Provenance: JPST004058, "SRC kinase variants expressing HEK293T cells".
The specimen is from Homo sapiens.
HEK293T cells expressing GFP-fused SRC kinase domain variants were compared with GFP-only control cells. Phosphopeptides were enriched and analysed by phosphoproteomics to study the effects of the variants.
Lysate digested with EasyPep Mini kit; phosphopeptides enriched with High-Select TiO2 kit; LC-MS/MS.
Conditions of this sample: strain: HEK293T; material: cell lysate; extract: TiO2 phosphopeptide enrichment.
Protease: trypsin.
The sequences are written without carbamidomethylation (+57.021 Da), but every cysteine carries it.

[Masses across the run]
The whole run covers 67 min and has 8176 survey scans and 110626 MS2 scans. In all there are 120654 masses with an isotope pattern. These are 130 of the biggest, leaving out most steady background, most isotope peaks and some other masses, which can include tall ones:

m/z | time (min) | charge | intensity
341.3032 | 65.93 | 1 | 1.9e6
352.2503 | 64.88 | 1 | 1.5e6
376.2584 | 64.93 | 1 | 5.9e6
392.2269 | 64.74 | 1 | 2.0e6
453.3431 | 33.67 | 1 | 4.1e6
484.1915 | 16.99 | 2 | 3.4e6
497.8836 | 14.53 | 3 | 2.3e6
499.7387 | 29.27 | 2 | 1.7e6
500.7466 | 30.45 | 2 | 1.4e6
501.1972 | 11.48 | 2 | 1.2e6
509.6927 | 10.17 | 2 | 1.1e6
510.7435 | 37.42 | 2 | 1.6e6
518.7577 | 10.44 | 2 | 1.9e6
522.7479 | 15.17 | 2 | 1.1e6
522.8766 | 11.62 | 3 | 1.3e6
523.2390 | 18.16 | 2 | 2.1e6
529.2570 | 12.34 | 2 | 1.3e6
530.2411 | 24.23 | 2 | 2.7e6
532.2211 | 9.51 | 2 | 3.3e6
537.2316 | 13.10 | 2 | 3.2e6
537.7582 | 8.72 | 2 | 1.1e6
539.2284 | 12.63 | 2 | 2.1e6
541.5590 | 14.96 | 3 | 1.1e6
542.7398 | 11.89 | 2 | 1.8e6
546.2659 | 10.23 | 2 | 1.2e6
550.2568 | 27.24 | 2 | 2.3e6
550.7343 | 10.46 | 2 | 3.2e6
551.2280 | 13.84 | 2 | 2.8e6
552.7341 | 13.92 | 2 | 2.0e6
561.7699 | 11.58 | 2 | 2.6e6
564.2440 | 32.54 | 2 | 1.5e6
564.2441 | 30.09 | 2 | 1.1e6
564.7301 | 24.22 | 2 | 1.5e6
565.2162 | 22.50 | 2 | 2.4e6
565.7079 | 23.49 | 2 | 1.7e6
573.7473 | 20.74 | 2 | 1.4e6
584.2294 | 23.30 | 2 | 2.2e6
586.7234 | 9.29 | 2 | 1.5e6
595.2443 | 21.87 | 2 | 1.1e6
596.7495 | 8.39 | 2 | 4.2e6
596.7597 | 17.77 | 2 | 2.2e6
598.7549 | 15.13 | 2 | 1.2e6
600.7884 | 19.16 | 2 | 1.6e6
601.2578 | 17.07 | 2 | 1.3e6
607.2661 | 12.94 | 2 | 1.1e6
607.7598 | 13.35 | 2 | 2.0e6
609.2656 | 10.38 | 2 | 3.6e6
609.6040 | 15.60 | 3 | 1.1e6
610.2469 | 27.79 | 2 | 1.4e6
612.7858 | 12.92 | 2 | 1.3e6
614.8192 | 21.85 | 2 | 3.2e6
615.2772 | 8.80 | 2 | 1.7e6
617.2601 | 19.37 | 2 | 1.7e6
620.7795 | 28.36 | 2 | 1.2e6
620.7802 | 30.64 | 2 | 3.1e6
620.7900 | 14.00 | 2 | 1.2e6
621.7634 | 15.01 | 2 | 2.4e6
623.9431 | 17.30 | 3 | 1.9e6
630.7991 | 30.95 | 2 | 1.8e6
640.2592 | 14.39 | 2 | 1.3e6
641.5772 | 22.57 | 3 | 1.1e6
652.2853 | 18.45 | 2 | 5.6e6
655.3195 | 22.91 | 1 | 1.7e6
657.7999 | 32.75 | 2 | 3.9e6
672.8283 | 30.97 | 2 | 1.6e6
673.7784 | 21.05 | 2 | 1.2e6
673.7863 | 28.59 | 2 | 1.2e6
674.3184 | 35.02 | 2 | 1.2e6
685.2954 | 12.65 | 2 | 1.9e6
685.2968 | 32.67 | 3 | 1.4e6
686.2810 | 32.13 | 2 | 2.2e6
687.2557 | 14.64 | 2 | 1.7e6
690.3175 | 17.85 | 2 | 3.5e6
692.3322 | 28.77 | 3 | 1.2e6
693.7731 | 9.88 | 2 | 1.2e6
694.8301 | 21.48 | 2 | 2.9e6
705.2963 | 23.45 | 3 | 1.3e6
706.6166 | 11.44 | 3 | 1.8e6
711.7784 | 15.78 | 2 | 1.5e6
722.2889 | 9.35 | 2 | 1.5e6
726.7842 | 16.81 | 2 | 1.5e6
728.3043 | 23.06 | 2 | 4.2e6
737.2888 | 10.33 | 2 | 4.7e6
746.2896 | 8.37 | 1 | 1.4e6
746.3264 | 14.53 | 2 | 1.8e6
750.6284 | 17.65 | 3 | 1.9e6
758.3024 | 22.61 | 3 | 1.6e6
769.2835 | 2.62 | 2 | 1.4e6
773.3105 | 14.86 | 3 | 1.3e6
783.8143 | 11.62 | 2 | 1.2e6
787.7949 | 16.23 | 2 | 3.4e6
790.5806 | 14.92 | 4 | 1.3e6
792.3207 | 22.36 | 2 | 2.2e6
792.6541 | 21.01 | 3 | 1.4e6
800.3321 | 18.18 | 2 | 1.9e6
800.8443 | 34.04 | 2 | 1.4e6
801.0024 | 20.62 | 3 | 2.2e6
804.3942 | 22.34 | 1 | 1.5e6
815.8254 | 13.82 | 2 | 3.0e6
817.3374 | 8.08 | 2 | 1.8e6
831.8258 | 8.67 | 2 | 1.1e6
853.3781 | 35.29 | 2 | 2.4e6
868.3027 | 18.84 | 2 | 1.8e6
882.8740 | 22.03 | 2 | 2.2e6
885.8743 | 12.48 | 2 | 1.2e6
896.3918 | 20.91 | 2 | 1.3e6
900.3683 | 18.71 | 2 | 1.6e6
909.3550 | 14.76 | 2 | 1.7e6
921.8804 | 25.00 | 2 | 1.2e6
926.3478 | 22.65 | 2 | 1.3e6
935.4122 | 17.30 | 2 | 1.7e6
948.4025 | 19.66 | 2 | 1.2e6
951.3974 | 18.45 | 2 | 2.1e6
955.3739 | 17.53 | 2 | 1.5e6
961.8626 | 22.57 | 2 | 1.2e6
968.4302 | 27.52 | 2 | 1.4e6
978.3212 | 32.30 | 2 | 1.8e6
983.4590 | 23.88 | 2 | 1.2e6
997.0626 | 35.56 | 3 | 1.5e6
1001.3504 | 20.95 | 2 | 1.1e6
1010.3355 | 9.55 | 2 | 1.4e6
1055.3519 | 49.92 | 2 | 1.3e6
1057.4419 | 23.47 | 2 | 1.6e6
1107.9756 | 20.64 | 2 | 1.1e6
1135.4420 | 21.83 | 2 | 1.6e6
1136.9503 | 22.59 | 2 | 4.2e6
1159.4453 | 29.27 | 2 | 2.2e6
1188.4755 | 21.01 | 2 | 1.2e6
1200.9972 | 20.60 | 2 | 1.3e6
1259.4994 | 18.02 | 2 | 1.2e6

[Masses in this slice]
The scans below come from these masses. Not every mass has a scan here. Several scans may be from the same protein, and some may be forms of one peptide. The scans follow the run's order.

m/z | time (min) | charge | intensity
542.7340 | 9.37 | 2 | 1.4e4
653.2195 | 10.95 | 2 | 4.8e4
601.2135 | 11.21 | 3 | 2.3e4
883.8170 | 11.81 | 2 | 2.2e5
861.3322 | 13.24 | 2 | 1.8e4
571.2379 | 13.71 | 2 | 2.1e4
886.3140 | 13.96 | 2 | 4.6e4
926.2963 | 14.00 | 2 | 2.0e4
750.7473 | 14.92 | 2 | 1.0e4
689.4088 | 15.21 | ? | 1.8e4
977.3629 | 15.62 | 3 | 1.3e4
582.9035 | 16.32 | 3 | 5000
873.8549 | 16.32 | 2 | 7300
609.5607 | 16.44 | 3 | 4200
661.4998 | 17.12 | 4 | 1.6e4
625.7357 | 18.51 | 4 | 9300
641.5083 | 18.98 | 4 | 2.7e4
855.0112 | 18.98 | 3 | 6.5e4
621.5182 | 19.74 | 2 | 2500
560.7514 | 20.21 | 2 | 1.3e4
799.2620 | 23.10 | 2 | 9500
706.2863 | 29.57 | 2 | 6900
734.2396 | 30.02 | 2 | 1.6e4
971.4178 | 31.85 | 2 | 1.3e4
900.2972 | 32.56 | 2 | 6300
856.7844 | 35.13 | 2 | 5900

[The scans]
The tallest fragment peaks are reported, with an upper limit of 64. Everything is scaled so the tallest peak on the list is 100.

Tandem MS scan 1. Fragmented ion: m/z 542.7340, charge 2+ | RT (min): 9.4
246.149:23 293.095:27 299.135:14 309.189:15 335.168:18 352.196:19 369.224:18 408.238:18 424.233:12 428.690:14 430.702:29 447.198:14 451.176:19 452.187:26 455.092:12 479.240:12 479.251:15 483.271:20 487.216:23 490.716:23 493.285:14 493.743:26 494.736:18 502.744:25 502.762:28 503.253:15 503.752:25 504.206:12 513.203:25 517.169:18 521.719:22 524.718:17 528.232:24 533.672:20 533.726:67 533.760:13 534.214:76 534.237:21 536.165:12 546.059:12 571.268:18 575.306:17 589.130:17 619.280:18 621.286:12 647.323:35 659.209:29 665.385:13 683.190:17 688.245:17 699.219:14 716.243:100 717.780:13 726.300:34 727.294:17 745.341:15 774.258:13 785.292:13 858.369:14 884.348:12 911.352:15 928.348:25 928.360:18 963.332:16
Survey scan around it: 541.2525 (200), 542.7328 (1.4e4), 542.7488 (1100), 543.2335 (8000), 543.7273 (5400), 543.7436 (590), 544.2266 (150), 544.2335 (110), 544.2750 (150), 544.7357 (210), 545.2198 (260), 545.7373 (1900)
First choice: RDSY[Phospho]GGPPR
Chance of being right: 0.98
Runners-up: nothing close
Identified fragments: 352.196 y3-NH3 | 369.224 y3 | 408.238 y4-H2O | 483.271 y5 | 493.743 p-H3PO4 2+ | 533.726 p-H2O 2+ | 688.245 a6 | 699.219 b6-NH3 | 716.243 b6 | 726.300 y6 | 928.360 y8

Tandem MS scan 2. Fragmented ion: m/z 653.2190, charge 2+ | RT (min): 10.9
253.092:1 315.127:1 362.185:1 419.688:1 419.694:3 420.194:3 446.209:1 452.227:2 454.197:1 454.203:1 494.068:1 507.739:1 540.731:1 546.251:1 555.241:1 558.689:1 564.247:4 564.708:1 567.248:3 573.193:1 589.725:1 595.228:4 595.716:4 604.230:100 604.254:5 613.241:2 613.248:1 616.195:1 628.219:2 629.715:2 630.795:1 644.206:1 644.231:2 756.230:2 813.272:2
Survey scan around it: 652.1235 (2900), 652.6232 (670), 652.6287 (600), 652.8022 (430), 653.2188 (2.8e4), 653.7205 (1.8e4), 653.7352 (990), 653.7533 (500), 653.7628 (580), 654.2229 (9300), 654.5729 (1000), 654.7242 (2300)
First choice: GY[Phospho]S[Phospho]DRDGYGR
Chance of being right: 0.99
Runners-up: nothing close
Identified fragments: 362.185 y6 2+ | 419.694 y7 2+ | 420.194 y7 2+ M+1 | 452.227 y4 | 454.203 y8-H3PO4 2+ | 567.248 y5 | 604.230 p-H3PO4 2+ | 616.195 y9-NH3 2+ | 644.206 p-H2O 2+ | 756.230 b6-H3PO4 | 813.272 b7-H3PO4

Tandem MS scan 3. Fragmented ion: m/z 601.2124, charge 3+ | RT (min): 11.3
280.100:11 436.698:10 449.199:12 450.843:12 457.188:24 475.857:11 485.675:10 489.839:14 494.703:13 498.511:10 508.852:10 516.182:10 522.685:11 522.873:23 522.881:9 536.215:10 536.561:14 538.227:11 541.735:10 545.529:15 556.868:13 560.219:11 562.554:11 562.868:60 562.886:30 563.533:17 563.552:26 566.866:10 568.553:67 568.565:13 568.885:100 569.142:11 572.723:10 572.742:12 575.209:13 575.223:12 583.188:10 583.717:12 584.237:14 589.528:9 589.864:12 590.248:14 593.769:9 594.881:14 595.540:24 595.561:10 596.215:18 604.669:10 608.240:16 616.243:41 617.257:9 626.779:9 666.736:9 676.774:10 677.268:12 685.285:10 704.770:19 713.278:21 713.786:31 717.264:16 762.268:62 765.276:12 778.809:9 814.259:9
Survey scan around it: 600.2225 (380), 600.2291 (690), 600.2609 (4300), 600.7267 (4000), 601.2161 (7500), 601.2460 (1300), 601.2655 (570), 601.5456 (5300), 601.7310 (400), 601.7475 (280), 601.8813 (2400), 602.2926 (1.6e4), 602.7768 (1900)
First choice: DYGHSS[Phospho]SRDDY[Phospho]PSR
Chance of being right: 0.40
Runners-up: DYGHSSS[Phospho]RDDY[Phospho]PSR, probability 0.40; DYGHS[Phospho]SSRDDY[Phospho]PSR, probability 0.10
Same sequence; the site is what is uncertain.
Identified fragments for the first candidate: 485.675 b8 2+ | 494.703 y7 2+ | 560.219 b5 | 562.868 y13 3+ | 568.553 p-H3PO4 3+ | 568.885 p-H3PO4 3+ M+1 | 572.723 y9-H3PO4 2+ | 595.540 p-NH3 3+ | 616.243 y10-H3PO4 2+ | 713.278 y12-H3PO4 2+ | 713.786 y12-H3PO4 2+ M+1 | 717.264 y5 | 762.268 y12 2+ | 765.276 b13-H3PO4 2+ | 814.259 b13 2+

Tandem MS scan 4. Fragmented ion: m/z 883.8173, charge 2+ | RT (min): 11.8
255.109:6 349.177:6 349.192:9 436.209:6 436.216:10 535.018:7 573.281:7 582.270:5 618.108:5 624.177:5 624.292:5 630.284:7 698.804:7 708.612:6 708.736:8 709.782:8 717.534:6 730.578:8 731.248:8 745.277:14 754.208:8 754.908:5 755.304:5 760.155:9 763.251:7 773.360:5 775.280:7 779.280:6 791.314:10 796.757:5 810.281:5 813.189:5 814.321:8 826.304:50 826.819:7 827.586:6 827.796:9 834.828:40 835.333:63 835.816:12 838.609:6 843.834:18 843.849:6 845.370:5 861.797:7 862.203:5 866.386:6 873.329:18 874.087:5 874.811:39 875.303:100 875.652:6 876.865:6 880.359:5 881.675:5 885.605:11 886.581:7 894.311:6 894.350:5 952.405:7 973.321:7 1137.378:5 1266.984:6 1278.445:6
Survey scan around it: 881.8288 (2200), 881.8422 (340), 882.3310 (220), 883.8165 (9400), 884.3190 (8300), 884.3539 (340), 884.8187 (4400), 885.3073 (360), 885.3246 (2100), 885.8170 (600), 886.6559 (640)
First choice: DYTY[Phospho]RDY[Phospho]GHSSSR
Chance of being right: 0.55
Runners-up: DY[Phospho]TYRDY[Phospho]GHSSSR, probability 0.40
Same sequence; the site is what is uncertain.
Identified fragments for the first candidate: 349.177 y3 | 436.216 y4 | 573.281 y5 | 630.284 y6 | 779.280 b5 | 796.757 b12 2+ | 826.304 y12 2+ | 834.828 p-H3PO4 2+ | 835.333 p-H3PO4 2+ M+1 | 873.329 y7 | 874.811 p-H2O 2+ | 875.303 p-NH3 2+ | 894.311 b6

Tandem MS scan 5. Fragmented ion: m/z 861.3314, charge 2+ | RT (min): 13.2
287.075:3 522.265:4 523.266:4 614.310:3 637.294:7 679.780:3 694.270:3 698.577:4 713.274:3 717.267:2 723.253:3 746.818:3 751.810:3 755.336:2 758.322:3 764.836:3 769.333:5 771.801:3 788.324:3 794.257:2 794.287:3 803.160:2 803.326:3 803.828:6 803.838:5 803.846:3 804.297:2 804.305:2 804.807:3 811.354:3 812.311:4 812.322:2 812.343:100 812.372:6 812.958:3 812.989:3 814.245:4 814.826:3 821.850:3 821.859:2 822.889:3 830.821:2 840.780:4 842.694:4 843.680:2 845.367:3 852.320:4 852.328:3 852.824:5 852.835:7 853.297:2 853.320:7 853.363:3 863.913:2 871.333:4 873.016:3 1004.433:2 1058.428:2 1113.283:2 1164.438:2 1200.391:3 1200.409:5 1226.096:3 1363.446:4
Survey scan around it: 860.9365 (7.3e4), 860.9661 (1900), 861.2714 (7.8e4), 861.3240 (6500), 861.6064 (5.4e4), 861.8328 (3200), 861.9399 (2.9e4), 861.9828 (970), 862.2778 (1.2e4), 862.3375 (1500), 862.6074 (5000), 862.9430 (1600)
First choice: DY[Phospho]GHSSSRDDYPSR
Chance of being right: 0.75
Runners-up: DYGHSSS[Phospho]RDDYPSR, probability 0.05; DYGHS[Phospho]SSRDDYPSR, probability 0.05
Same sequence; the site is what is uncertain.
Identified fragments for the first candidate: 522.265 y4 | 637.294 y5 | 803.828 y13 2+ | 812.343 p-H3PO4 2+ | 814.245 b7 | 852.328 p-H2O 2+ | 852.824 p-NH3 2+ | 853.320 p-NH3 2+ M+1 | 1200.391 b10 | 1363.446 b11

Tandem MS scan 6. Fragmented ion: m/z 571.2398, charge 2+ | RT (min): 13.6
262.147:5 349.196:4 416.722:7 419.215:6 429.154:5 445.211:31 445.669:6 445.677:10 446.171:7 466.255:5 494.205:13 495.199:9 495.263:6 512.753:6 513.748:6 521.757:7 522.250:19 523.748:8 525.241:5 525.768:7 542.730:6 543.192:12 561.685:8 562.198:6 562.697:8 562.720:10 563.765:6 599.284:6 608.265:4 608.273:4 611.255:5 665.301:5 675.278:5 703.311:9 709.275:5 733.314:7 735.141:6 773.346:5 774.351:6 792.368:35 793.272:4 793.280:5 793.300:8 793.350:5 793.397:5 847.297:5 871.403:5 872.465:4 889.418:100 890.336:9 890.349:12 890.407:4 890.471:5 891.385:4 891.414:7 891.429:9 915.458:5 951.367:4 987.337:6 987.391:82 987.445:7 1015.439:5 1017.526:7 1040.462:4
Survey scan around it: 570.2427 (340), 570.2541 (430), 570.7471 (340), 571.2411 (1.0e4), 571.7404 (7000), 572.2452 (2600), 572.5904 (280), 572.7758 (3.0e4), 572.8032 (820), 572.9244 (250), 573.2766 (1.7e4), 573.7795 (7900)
First choice: GPPPSYGGS[Phospho]SR
Chance of being right: 0.65
Runners-up: GPPPSYGGSS[Phospho]R, probability 0.30
Same sequence; the site is what is uncertain.
Identified fragments for the first candidate: 262.147 y2 | 429.154 y3 | 445.211 y5-H3PO4 | 445.677 y8 2+ | 494.205 y9 2+ | 522.250 p-H3PO4 2+ | 542.730 y10 2+ | 543.192 y5 | 562.720 p-NH3 2+ | 599.284 b6 | 608.273 y6-H3PO4 | 792.368 y8-H3PO4 | 793.280 y7 | 889.418 y9-H3PO4 | 890.336 y8 | 987.391 y9

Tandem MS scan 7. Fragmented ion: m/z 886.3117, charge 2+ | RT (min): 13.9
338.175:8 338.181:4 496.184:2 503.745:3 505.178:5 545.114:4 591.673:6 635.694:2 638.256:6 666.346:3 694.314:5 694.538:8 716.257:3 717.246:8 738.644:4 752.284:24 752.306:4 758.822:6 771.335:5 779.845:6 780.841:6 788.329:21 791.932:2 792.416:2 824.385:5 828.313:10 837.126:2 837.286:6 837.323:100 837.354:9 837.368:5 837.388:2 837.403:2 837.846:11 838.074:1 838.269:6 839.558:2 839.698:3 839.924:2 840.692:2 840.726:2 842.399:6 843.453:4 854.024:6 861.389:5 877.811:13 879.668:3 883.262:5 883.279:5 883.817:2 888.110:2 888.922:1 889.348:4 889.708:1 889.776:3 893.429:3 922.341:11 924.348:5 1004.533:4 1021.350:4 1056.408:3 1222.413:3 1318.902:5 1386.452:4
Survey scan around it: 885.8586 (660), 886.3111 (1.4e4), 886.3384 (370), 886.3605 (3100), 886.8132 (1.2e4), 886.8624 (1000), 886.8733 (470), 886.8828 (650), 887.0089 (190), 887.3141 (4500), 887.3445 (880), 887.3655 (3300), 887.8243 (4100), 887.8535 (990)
First choice: DRDYSDHPS[Phospho]GGSY[Phospho]R
Chance of being right: 0.35
Runners-up: DRDYSDHPS[Phospho]GGS[Phospho]YR, probability 0.30; DRDYSDHPSGGS[Phospho]Y[Phospho]R, probability 0.20
Same sequence; the site is what is uncertain.
Identified fragments for the first candidate: 505.178 y3 | 752.284 b6 | 837.323 p-H3PO4 2+ | 877.811 p-NH3 2+ | 883.279 y7 | 889.348 b7 | 922.341 y8-H3PO4 | 1222.413 y10

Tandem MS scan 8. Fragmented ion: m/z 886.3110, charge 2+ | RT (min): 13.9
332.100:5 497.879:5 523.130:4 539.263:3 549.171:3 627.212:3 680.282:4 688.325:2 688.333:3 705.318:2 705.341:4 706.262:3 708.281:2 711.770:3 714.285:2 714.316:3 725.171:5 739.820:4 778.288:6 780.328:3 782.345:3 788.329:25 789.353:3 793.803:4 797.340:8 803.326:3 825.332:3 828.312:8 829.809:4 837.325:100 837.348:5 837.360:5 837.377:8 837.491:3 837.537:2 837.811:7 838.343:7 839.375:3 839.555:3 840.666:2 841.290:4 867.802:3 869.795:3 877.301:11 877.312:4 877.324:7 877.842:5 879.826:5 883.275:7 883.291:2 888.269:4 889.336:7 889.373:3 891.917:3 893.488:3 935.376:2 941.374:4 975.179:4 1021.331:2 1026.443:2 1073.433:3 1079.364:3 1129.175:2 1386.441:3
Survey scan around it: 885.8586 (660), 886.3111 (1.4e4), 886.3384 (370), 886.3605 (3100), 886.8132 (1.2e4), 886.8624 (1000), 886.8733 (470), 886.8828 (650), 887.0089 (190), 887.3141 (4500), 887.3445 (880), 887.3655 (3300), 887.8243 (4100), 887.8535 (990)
First choice: DRDYSDHPSGGS[Phospho]Y[Phospho]R
Chance of being right: 0.45
Runners-up: DRDYSDHPS[Phospho]GGSY[Phospho]R, probability 0.05
Same sequence; the site is what is uncertain.
Identified fragments for the first candidate: 837.325 p-H3PO4 2+ | 877.301 p-H2O 2+ | 883.275 y7 | 889.336 b7 | 1073.433 b9

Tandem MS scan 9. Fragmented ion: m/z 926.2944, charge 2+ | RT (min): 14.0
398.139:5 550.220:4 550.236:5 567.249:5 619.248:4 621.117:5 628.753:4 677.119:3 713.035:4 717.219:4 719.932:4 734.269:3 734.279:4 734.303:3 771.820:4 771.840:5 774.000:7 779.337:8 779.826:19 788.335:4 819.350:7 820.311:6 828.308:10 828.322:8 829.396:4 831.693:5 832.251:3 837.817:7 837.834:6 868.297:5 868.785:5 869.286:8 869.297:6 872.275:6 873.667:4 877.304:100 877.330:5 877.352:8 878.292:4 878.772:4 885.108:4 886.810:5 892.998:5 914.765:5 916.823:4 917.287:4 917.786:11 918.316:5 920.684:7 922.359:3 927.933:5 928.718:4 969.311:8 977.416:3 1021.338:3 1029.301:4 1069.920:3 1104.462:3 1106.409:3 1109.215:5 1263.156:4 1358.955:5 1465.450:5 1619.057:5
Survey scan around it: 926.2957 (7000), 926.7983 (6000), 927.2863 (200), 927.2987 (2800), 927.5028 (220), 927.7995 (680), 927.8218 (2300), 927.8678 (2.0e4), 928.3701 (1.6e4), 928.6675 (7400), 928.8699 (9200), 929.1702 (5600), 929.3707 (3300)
First choice: DRDYS[Phospho]DHPS[Phospho]GGSY[Phospho]R
Chance of being right: 0.30
Runners-up: DRDYS[Phospho]DHPSGGS[Phospho]Y[Phospho]R, probability 0.25; DRDYS[Phospho]DHPS[Phospho]GGS[Phospho]YR, probability 0.20
Same sequence; the site is what is uncertain.
Identified fragments for the first candidate: 550.220 b4 | 619.248 b5-H3PO4 | 717.219 b5 | 734.279 b6-H3PO4 | 832.251 b6 | 868.785 y13 2+ | 869.286 y13 2+ M+1 | 877.304 p-H3PO4 2+ | 917.287 p-H2O 2+ | 917.786 p-NH3 2+ | 922.359 y8-H3PO4 | 969.311 b7 | 1465.450 y11

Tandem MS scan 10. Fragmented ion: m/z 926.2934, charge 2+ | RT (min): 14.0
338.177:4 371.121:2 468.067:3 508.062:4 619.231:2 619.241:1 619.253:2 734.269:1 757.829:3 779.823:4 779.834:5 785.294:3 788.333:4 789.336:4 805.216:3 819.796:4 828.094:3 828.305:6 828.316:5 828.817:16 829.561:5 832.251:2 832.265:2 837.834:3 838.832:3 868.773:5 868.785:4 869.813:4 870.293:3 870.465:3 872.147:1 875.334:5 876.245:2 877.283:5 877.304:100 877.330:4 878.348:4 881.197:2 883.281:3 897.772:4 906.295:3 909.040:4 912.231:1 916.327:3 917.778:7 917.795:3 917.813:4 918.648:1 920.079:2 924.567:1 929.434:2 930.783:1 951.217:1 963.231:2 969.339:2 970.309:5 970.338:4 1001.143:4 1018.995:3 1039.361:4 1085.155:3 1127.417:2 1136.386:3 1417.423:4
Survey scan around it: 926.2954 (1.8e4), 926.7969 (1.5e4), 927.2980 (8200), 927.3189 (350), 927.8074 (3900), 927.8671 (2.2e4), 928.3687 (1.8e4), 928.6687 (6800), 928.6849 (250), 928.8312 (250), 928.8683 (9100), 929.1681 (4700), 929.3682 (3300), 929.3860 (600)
First choice: DRDYS[Phospho]DHPS[Phospho]GGSY[Phospho]R
Chance of being right: 0.15
Runners-up: DRDYS[Phospho]DHPS[Phospho]GGS[Phospho]YR, probability 0.10; DRDYS[Phospho]DHPSGGS[Phospho]Y[Phospho]R, probability 0.05
Same sequence; the site is what is uncertain.
Identified fragments for the first candidate: 619.231 y5 | 619.253 b5-H3PO4 | 734.269 b6-H3PO4 | 785.294 y7-H3PO4 | 819.796 y13-H3PO4 2+ | 832.251 b6 | 868.773 y13 2+ | 877.304 p-H3PO4 2+ | 883.281 y7 | 917.778 p-NH3 2+ | 1417.423 b12-NH3

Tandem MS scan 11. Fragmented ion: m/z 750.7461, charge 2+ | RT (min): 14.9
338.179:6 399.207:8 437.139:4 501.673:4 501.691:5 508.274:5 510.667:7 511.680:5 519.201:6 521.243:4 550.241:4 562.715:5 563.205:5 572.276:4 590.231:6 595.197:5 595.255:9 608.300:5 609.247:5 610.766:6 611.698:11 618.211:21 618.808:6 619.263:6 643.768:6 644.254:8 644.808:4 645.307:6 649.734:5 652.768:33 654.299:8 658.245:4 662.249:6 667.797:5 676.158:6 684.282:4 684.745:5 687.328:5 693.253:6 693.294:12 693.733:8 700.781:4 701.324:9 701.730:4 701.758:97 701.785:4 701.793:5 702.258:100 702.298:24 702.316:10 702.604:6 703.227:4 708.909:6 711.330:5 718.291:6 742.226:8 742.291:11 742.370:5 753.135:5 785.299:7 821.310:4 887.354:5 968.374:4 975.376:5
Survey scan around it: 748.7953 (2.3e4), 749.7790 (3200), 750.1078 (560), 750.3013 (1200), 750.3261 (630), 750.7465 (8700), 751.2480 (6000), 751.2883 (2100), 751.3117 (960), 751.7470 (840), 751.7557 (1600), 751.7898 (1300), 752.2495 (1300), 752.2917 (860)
First choice: DYSDHPS[Phospho]GGS[Phospho]YR
Chance of being right: 0.75
Runners-up: DYSDHPS[Phospho]GGSY[Phospho]R, probability 0.15; DYSDHPSGGS[Phospho]Y[Phospho]R, probability 0.10
Same sequence; the site is what is uncertain.
Identified fragments for the first candidate: 338.179 y2 | 501.673 y8-H2O 2+ | 510.667 y8 2+ | 519.201 y9-H3PO4 2+ | 521.243 y5-H3PO4 | 562.715 y10-H3PO4 2+ | 611.698 y10 2+ | 618.211 b5 | 644.254 y11-H3PO4 2+ | 701.758 p-H3PO4 2+ | 702.258 p-H3PO4 2+ M+1 | 742.226 p-NH3 2+ | 785.299 y7-H3PO4

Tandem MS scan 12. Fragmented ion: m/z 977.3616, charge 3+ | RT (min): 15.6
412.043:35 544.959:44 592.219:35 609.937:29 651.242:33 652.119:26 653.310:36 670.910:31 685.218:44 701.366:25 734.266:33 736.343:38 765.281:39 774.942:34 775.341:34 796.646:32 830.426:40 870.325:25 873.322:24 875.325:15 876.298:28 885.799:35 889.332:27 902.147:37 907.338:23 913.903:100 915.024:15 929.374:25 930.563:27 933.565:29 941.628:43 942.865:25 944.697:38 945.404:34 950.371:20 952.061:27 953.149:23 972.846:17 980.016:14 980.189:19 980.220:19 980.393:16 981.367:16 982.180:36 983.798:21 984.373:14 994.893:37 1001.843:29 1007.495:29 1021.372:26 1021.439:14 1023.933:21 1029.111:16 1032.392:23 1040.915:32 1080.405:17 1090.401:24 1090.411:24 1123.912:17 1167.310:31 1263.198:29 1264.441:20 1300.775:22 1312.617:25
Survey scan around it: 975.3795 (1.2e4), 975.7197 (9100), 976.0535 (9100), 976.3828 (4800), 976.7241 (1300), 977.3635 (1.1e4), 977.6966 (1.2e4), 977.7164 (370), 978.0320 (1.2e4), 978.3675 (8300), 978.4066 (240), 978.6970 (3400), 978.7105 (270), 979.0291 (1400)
First choice: DRDYSDHPSGGSYRDSY[Phospho]ESY[Phospho]GNSR
Chance of being right: 0.10
Runners-up: DRDYSDHPSGGSY[Phospho]RDSYESY[Phospho]GNSR, probability 0.05; DRDYSDHPSGGSY[Phospho]RDSY[Phospho]ESYGNSR, probability 0.05
Same sequence; the site is what is uncertain.
Identified fragments for the first candidate: 734.266 b6-H2O | 889.332 b7 | 944.697 p-H3PO4 3+ | 972.846 y16 2+ | 1021.372 y17 2+

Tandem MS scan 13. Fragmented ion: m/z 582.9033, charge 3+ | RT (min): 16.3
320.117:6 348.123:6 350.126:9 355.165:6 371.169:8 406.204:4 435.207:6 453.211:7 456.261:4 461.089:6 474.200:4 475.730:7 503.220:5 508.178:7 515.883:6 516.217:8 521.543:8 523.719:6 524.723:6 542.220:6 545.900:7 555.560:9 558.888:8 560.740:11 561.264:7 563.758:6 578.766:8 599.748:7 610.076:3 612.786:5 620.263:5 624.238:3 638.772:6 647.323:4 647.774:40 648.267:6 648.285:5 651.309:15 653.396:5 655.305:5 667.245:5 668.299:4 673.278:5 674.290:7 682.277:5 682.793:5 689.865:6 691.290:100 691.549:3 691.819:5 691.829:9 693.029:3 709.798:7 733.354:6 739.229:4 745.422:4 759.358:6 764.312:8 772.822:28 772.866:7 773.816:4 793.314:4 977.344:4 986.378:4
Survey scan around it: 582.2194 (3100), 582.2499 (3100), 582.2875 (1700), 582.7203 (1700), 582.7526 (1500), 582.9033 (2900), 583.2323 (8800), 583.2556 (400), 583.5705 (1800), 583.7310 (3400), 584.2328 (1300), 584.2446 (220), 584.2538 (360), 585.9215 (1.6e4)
First choice: DSYSSSRSDLY[Phospho]SSGR
Chance of being right: 0.90
Runners-up: nothing close
Identified fragments: 348.123 b3-H2O | 406.204 y4 | 560.740 y9 2+ | 638.772 y11-H2O 2+ | 647.774 y11 2+ | 691.290 y12 2+ | 764.312 y13-NH3 2+ | 772.822 y13 2+

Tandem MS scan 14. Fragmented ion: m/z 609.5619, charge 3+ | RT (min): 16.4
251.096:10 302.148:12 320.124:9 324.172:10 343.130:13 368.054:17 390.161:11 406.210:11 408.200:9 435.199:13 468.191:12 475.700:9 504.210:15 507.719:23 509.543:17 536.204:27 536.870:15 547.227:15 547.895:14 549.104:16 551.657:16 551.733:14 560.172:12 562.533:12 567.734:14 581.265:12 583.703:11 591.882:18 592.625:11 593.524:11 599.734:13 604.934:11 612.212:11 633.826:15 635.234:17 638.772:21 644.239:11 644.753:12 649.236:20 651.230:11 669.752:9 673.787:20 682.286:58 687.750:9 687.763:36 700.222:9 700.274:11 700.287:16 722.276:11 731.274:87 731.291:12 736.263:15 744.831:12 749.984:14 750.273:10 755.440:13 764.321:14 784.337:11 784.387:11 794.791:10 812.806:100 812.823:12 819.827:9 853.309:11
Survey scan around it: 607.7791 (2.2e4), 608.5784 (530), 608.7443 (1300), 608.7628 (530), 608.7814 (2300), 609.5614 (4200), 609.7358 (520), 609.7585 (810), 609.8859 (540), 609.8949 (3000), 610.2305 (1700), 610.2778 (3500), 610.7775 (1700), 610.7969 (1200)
Against scan 13, this peptide measures about 79.98 Da heavier. Shared peaks include scan 13's y4. Moved by the same mass, divided by the ion's charge: scan 13's y11 2+ to 687.763, y12 2+ to 731.274, y13 2+ to 812.806.
First choice: DSYSSSRS[Phospho]DLY[Phospho]SSGR
Chance of being right: 0.75
Runners-up: DSYSSS[Phospho]RSDLY[Phospho]SSGR, probability 0.15
Same sequence; the site is what is uncertain.
Identified fragments for the first candidate: 302.148 y3-NH3 | 406.210 y4 | 551.733 y9-H3PO4 2+ | 635.234 y10-H2O 2+ | 638.772 y11-H3PO4 2+ | 644.239 y10 2+ | 649.236 y5 | 682.286 y12-H3PO4 2+ | 687.763 y11 2+ | 722.276 y12-H2O 2+ | 731.274 y12 2+ | 812.806 y13 2+

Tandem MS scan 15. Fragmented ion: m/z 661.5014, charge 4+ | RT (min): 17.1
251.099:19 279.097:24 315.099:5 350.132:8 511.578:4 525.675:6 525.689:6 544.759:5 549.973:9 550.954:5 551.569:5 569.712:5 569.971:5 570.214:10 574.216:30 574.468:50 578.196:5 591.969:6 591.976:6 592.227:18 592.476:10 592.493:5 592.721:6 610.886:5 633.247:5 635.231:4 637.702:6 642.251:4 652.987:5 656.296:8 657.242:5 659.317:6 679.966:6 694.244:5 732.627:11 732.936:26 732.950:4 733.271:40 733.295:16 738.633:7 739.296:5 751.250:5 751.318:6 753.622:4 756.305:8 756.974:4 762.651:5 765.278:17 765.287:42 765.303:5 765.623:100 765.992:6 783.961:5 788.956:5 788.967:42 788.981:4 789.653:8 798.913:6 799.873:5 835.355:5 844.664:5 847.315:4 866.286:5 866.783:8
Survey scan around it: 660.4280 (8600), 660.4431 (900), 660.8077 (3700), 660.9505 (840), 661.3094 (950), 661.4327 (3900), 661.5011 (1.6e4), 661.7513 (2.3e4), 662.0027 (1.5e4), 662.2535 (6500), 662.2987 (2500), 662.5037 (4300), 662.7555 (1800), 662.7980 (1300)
First choice: none found

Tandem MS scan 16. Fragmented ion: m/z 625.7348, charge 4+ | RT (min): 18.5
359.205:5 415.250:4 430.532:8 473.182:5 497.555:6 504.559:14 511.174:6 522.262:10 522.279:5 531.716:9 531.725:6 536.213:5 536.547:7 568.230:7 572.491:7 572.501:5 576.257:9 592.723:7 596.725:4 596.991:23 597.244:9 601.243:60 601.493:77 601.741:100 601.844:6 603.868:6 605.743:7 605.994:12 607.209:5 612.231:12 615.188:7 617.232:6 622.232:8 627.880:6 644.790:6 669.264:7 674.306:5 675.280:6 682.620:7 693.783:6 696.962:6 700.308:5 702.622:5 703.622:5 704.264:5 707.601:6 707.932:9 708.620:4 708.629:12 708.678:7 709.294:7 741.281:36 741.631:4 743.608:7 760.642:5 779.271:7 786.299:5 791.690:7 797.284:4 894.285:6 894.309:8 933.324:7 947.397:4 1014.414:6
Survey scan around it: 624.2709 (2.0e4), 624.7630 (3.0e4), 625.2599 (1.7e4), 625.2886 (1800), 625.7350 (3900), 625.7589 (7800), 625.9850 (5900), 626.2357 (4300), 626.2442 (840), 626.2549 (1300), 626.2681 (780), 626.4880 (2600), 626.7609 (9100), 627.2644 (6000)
First choice: DYTY[Phospho]RDYGHS[Phospho]SSRDDYPSR
Chance of being right: 0.15
Runners-up: DY[Phospho]TYRDYGHS[Phospho]SSRDDYPSR, probability 0.15; DYTY[Phospho]RDYGHSS[Phospho]SRDDYPSR, probability 0.10; DY[Phospho]TYRDYGHSS[Phospho]SRDDYPSR, probability 0.10
Same sequence; the site is what is uncertain.
Identified fragments for the first candidate: 359.205 y3 | 522.262 y4 | 536.213 y13 3+ | 536.547 y13 3+ M+1 | 576.257 y10-H3PO4 2+ | 601.243 p-H3PO4 4+ | 601.493 p-H3PO4 4+ M+1 | 601.741 p-H3PO4 4+ M+2 | 617.232 b9-H2O 2+ | 644.790 y11-H3PO4 2+ | 693.783 y11 2+ | 704.264 b11-H3PO4 2+ | 707.601 y16 3+ | 707.932 y16 3+ M+1 | 741.281 y17 3+ | 779.271 b5 | 894.309 b6

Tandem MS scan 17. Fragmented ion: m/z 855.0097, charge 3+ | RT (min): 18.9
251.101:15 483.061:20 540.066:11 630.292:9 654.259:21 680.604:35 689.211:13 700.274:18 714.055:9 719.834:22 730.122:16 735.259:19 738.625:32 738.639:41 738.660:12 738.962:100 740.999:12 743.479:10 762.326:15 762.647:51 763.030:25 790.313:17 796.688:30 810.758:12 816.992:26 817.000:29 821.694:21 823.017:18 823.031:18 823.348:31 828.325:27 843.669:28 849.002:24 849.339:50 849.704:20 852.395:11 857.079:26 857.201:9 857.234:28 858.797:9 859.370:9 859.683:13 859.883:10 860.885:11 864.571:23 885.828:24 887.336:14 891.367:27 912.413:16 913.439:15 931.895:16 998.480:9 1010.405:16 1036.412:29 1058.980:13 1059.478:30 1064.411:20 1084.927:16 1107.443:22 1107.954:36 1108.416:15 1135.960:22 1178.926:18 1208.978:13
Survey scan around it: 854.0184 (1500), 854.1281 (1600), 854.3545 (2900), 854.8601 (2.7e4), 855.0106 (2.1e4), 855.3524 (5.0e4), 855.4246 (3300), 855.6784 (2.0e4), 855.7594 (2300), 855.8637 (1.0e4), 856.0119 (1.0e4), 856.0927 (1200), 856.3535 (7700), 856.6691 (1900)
First choice: DYAPPPRDY[Phospho]TY[Phospho]RDYGHSSSR
Chance of being right: 0.65
Runners-up: DYAPPPRDY[Phospho]TYRDY[Phospho]GHSSSR, probability 0.10
Same sequence; the site is what is uncertain.
Identified fragments for the first candidate: 251.101 a2 | 630.292 y6 | 654.259 y10 2+ | 738.625 y17 3+ | 828.325 b12 2+ | 849.002 p-H2O 3+ | 849.339 p-NH3 3+ | 885.828 b13 2+ | 891.367 y8-NH3 | 912.413 b8 | 1010.405 y15 2+ | 1064.411 b16 2+ | 1107.443 y17 2+ | 1107.954 y17 2+ M+1

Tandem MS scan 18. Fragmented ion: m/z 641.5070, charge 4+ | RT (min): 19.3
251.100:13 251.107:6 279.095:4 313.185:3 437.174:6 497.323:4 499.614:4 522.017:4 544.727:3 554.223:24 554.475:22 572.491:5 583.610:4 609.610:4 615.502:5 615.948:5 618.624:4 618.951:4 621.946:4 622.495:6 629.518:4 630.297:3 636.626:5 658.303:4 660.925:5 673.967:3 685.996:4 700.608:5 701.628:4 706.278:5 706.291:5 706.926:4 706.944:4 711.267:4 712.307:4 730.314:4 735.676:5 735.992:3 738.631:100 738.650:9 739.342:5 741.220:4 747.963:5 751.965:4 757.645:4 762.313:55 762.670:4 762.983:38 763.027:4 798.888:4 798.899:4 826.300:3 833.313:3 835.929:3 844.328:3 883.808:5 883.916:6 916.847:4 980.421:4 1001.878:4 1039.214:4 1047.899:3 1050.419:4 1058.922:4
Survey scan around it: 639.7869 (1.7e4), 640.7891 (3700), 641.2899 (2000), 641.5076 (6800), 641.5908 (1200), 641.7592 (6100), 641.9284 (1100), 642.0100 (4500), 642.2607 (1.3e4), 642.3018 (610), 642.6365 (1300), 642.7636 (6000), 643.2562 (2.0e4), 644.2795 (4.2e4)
First choice: DYAPPPRDY[Phospho]TYRDY[Phospho]GHSSSR
Chance of being right: 0.40
Runners-up: DYAPPPRDYTY[Phospho]RDY[Phospho]GHSSSR, probability 0.30; DYAPPPRDY[Phospho]TY[Phospho]RDYGHSSSR, probability 0.15
Same sequence; the site is what is uncertain.
Identified fragments for the first candidate: 251.100 a2 | 279.095 b2 | 437.174 y7 2+ | 554.223 y17 4+ | 554.475 y17 4+ M+1 | 630.297 y6 | 706.278 y16 3+ | 738.631 y17 3+ | 762.313 y18 3+ | 826.300 y12 2+ | 883.808 y13 2+ | 1001.878 y15-NH3 2+ | 1050.419 y16-NH3 2+ | 1058.922 y16 2+

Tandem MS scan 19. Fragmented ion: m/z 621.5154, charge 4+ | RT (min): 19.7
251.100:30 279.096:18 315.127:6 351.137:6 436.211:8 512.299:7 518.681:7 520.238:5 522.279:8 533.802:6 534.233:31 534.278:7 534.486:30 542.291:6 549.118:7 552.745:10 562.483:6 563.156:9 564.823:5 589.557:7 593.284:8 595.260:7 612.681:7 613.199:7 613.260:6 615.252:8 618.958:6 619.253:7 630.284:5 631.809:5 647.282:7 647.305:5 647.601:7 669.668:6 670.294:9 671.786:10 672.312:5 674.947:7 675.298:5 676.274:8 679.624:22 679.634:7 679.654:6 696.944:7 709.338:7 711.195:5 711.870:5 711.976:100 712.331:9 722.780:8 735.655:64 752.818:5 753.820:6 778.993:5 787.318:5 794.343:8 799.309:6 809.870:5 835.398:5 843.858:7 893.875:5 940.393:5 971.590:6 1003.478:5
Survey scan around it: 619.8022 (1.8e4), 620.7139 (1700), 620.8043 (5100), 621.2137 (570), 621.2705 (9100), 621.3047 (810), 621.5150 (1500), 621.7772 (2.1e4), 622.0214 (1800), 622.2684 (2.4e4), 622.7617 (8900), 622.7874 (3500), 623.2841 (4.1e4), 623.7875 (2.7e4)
First choice: DYAPPPRDYTYRDY[Phospho]GHSSSR
Chance of being right: 0.30
Runners-up: DYAPPPRDY[Phospho]TYRDYGHSSSR, probability 0.30; DYAPPPRDYTY[Phospho]RDYGHSSSR, probability 0.25
Same sequence; the site is what is uncertain.
Identified fragments for the first candidate: 251.100 a2 | 279.096 b2 | 436.211 y4 | 534.233 y17 4+ | 534.486 y17 4+ M+1 | 613.260 y6-NH3 | 630.284 y6 | 647.282 y15 3+ | 670.294 b11 2+ | 679.624 y16 3+ | 711.976 y17 3+ | 735.655 y18 3+

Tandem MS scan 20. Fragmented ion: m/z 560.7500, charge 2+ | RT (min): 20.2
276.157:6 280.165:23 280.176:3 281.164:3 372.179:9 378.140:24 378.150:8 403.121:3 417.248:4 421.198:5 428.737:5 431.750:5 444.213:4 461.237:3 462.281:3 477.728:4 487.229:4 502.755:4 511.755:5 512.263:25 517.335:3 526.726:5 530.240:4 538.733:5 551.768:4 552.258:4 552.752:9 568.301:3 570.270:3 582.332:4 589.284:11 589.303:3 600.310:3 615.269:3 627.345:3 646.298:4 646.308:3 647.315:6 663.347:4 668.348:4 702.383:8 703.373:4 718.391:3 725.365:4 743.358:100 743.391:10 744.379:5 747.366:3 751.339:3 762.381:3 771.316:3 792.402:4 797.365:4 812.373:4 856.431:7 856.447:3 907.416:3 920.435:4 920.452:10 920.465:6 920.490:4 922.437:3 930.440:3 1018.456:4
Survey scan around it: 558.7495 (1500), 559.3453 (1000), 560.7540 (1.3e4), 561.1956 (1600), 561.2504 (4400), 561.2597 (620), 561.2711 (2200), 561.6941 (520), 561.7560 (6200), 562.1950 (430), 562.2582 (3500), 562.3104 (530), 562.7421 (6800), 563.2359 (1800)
First choice: S[Phospho]PLPGPSEEK
Chance of being right: 0.99
Runners-up: nothing close
Identified fragments: 276.157 y2 | 280.165 b3-H3PO4 | 372.179 y7 2+ | 378.140 b3 | 511.755 p-H3PO4 2+ | 589.284 y5 | 646.308 y6 | 743.358 y7 | 747.366 b8-H3PO4 | 856.447 y8

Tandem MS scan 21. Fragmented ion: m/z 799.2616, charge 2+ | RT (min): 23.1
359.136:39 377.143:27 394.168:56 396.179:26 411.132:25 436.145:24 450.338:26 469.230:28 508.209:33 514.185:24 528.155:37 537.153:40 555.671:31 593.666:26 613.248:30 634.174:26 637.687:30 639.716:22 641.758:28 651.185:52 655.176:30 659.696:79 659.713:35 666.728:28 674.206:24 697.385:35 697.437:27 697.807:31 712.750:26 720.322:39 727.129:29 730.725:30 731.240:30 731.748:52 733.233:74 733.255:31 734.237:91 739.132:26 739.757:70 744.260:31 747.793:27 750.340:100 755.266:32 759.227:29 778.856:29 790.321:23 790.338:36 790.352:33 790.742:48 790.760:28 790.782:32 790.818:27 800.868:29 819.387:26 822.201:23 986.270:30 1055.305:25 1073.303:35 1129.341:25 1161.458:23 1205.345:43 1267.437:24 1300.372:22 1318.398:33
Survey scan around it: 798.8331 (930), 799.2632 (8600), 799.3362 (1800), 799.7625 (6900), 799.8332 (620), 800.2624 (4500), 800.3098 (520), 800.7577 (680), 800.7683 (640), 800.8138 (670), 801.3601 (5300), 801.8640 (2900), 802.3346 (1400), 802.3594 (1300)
First choice: GGHM[Oxidation]DDGGY[Phospho]SMNFN
Chance of being right: 0.50
Runners-up: nothing close
Identified fragments: 377.143 y3-NH3 | 394.168 y3 | 528.155 b10-H2O 2+ | 537.153 b10 2+ | 593.666 b11-H2O 2+ | 651.185 b12-NH3 2+ | 659.696 b12 2+ | 733.233 b13 2+ | 790.742 p-NH3 2+ | 986.270 b9 | 1055.305 b10-H2O | 1073.303 b10 | 1300.372 b12-H2O | 1318.398 b12

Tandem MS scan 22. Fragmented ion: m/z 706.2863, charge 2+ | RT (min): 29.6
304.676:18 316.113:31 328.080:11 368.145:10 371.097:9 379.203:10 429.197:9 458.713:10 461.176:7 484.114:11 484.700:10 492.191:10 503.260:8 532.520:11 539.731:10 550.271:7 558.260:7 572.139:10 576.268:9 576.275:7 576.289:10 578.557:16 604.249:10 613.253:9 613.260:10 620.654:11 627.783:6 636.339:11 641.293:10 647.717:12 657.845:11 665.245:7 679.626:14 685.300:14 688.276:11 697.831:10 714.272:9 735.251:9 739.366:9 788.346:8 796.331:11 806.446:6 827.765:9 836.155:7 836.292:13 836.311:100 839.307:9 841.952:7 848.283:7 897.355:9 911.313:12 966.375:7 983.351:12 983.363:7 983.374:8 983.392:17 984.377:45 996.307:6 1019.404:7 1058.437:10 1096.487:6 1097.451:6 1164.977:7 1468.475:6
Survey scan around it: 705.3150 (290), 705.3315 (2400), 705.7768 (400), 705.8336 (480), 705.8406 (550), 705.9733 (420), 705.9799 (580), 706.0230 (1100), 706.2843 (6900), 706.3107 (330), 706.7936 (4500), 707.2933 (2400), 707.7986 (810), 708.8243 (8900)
First choice: ADELFTEY[Phospho]ESK
Chance of being right: 0.95
Runners-up: nothing close
Identified fragments: 316.113 b3 | 429.197 b4 | 492.191 y7 2+ | 539.731 y8-H2O 2+ | 558.260 b5-H2O | 576.268 b5 | 604.249 y9-H2O 2+ | 613.253 y9 2+ | 735.251 y5 | 788.346 b7-H2O | 836.311 y6 | 983.374 y7

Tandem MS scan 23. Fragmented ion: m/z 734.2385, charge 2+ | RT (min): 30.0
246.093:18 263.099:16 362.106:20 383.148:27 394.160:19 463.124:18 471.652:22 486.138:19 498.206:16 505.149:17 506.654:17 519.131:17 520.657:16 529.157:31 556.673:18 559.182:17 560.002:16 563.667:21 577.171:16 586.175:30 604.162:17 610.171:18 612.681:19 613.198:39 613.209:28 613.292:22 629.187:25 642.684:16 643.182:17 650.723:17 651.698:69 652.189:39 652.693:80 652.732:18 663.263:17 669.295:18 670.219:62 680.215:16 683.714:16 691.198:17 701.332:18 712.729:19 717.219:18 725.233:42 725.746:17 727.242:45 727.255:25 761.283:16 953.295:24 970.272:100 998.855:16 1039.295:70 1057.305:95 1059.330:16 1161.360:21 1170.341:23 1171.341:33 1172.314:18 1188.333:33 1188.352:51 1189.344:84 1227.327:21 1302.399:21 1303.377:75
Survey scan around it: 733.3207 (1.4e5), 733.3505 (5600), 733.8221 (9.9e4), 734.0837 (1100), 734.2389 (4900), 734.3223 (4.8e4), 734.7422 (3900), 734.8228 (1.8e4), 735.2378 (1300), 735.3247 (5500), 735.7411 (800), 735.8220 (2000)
First choice: GGHMDDGGY[Phospho]SMNF
Chance of being right: 0.99
Runners-up: nothing close
Identified fragments: 263.099 y2-NH3 | 383.148 b4 | 498.206 y4 | 519.131 int. GY[Phospho]SM | 529.157 b10 2+ | 613.198 b6 | 642.684 b12-H2O 2+ | 643.182 b12-NH3 2+ | 651.698 b12 2+ | 670.219 b7 | 725.233 p-H2O 2+ | 727.242 b8 | 970.272 b9 | 1039.295 b10-H2O | 1057.305 b10 | 1170.341 b11-H2O | 1171.341 b11-H2O M+1 | 1188.352 b11 | 1302.399 b12

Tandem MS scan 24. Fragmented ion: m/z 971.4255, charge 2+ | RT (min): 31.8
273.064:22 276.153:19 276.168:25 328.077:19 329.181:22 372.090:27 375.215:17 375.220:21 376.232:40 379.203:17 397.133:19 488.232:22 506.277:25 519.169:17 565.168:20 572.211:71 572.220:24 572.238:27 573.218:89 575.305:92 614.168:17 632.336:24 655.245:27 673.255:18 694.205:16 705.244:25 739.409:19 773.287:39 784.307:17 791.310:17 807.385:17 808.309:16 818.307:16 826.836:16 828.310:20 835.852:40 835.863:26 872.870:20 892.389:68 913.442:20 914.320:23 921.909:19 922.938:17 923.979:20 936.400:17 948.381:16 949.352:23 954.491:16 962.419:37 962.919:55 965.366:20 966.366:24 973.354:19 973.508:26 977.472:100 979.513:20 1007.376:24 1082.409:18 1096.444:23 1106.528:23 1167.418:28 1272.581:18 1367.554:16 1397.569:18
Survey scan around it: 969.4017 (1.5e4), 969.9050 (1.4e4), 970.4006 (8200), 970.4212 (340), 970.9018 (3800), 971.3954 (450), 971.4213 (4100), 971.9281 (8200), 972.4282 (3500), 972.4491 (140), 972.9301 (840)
First choice: ASIGY[Phospho]TYEDSTVAEVEK
Chance of being right: 0.99
Runners-up: nothing close
Identified fragments: 276.153 y2 | 329.181 b4 | 375.220 y3 | 565.168 int. GY[Phospho]TY | 572.211 b5 | 575.305 y5 | 655.245 b6-H2O | 673.255 b6 | 818.307 b7-H2O | 826.836 y14-H2O 2+ | 835.852 y14 2+ | 892.389 y15 2+ | 962.419 p-H2O 2+ | 962.919 p-NH3 2+ | 965.366 b8 | 966.366 b8 M+1 | 977.472 y9 | 1106.528 y10 | 1167.418 b10 | 1367.554 b12

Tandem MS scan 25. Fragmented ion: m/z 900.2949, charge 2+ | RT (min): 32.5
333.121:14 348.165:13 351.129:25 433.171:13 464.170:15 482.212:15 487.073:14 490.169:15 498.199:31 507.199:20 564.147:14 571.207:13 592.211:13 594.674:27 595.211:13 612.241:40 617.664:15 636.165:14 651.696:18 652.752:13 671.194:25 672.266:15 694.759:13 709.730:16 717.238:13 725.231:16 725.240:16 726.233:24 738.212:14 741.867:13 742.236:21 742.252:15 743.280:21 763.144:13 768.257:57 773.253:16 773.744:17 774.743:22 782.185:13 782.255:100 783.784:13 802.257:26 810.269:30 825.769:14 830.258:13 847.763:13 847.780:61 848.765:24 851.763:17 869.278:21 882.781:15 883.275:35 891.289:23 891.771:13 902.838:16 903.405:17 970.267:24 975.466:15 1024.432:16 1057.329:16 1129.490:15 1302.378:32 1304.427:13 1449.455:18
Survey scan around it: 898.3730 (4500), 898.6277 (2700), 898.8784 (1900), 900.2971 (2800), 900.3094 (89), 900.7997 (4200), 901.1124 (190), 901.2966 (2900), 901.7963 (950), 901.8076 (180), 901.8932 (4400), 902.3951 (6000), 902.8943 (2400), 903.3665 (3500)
Against scan 23, this peptide measures about 332.11 Da heavier. Shared peaks include scan 23's b9, b12 and b12 2+.
First choice: GGHMDDGGY[Phospho]SMNFNMS
Chance of being right: 0.80
Runners-up: nothing close
Identified fragments: 333.121 y3-H2O | 351.129 y3 | 498.199 y4 | 507.199 int. MNFN | 594.674 b11 2+ | 595.211 y5-NH3 | 612.241 y5 | 651.696 b12 2+ | 725.231 b13 2+ | 743.280 y6 | 773.253 b14-H2O 2+ | 773.744 b14-NH3 2+ | 782.255 b14 2+ | 847.780 b15 2+ | 891.289 p-H2O 2+ | 891.771 p-NH3 2+ | 970.267 b9 | 1302.378 b12 | 1449.455 b13

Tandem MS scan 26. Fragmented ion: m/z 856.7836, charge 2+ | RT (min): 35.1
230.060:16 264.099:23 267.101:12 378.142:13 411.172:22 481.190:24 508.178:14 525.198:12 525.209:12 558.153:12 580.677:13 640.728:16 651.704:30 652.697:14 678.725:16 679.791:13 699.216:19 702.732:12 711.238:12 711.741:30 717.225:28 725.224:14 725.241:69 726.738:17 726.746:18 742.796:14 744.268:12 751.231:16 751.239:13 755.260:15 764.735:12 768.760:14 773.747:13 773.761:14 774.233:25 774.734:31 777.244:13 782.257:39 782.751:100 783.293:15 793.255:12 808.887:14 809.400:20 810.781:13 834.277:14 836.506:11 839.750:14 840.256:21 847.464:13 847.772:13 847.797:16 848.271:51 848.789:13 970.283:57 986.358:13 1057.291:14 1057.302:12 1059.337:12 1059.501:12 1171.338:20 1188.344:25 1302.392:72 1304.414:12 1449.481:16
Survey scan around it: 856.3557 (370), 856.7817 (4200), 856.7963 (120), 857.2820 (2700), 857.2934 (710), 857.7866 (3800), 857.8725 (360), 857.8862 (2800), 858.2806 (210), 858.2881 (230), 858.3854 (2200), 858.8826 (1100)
Relative to scan 23, this peptide measures about 245.09 Da heavier. Recurring here: that scan's b9, b10, b11, b12 and b12 2+.
First choice: GGHMDDGGY[Phospho]SMNFNM
Chance of being right: 0.65
Runners-up: nothing close
Identified fragments: 264.099 y2 | 411.172 y3 | 508.178 y4-NH3 | 525.209 y4 | 651.704 b12 2+ | 725.241 b13 2+ | 773.747 b14-NH3 2+ | 782.257 b14 2+ | 847.772 p-H2O 2+ | 848.271 p-NH3 2+ | 970.283 b9 | 1057.302 b10 | 1188.344 b11 | 1302.392 b12 | 1449.481 b13

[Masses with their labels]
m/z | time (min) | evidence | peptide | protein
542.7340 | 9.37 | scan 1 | RDSY[Phospho]GGPPR | RBMX (or a close relative)
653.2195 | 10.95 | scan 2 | GY[Phospho]S[Phospho]DRDGYGR | RBMX
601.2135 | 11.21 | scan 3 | DYGHSS[Phospho]SRDDY[Phospho]PSR (site uncertain) | RBMX (or a close relative)
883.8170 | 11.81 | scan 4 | DYTY[Phospho]RDY[Phospho]GHSSSR (site uncertain) | RBMX (or a close relative)
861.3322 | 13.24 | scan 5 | DY[Phospho]GHSSSRDDYPSR (site uncertain) | RBMX (or a close relative)
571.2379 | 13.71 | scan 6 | GPPPSYGGS[Phospho]SR (site uncertain) | RBMX (or a close relative)
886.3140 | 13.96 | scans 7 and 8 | DRDYSDHPSGGS[Phospho]Y[Phospho]R (only a guess) | RBMX (or a close relative), if the peptide is right
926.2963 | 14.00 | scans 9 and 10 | DRDYS[Phospho]DHPS[Phospho]GGSY[Phospho]R (only a guess) | RBMX (or a close relative), if the peptide is right
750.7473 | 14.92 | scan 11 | DYSDHPS[Phospho]GGS[Phospho]YR (site uncertain) | RBMX (or a close relative)
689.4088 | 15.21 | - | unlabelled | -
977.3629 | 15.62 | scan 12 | DRDYSDHPSGGSYRDSY[Phospho]ESY[Phospho]GNSR (only a guess) | RBMX (or a close relative), if the peptide is right
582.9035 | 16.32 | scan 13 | DSYSSSRSDLY[Phospho]SSGR | RBMX
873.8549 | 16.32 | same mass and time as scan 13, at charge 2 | DSYSSSRSDLY[Phospho]SSGR | RBMX
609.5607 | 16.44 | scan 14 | DSYSSSRS[Phospho]DLY[Phospho]SSGR (site uncertain) | RBMX
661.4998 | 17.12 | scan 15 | unlabelled | -
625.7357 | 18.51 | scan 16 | DYTY[Phospho]RDYGHS[Phospho]SSRDDYPSR (only a guess) | RBMX (or a close relative), if the peptide is right
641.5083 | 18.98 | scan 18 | DYAPPPRDY[Phospho]TYRDY[Phospho]GHSSSR (site uncertain) | RBMX (or a close relative)
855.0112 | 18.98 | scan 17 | DYAPPPRDY[Phospho]TY[Phospho]RDYGHSSSR (uncertain) | RBMX (or a close relative), if the peptide is right
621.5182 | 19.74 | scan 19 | DYAPPPRDYTYRDY[Phospho]GHSSSR (site uncertain) | RBMX (or a close relative)
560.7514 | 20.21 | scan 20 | S[Phospho]PLPGPSEEK | CHAF1B
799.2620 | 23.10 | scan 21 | GGHM[Oxidation]DDGGY[Phospho]SMNFN (uncertain) | RBMX (or a close relative), if the peptide is right
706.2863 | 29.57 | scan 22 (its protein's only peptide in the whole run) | ADELFTEY[Phospho]ESK | SHPRH (rests on one peptide)
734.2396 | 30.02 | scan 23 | GGHMDDGGY[Phospho]SMNF | RBMX (or a close relative)
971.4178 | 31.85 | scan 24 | ASIGY[Phospho]TYEDSTVAEVEK | CLASRP
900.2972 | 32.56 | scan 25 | GGHMDDGGY[Phospho]SMNFNMS (uncertain) | RBMX (or a close relative), if the peptide is right
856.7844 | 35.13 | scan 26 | GGHMDDGGY[Phospho]SMNFNM (uncertain) | RBMX (or a close relative), if the peptide is right

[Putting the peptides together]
- Scans 1, 2, 3, 4, 5, 6, 7, 11, 13, 14, 18, 19 and 23: 10 peptides of RNA-binding motif protein, X chromosome (RBMX, P38159). These scans cover residues 126-138, 187-195, 233-282, 299-309 and 325-339 of its 391 residues. 8 of the peptides could also come from a close relative. Scans 8, 9, 10, 12, 16, 17, 21, 25 and 26 may belong here too.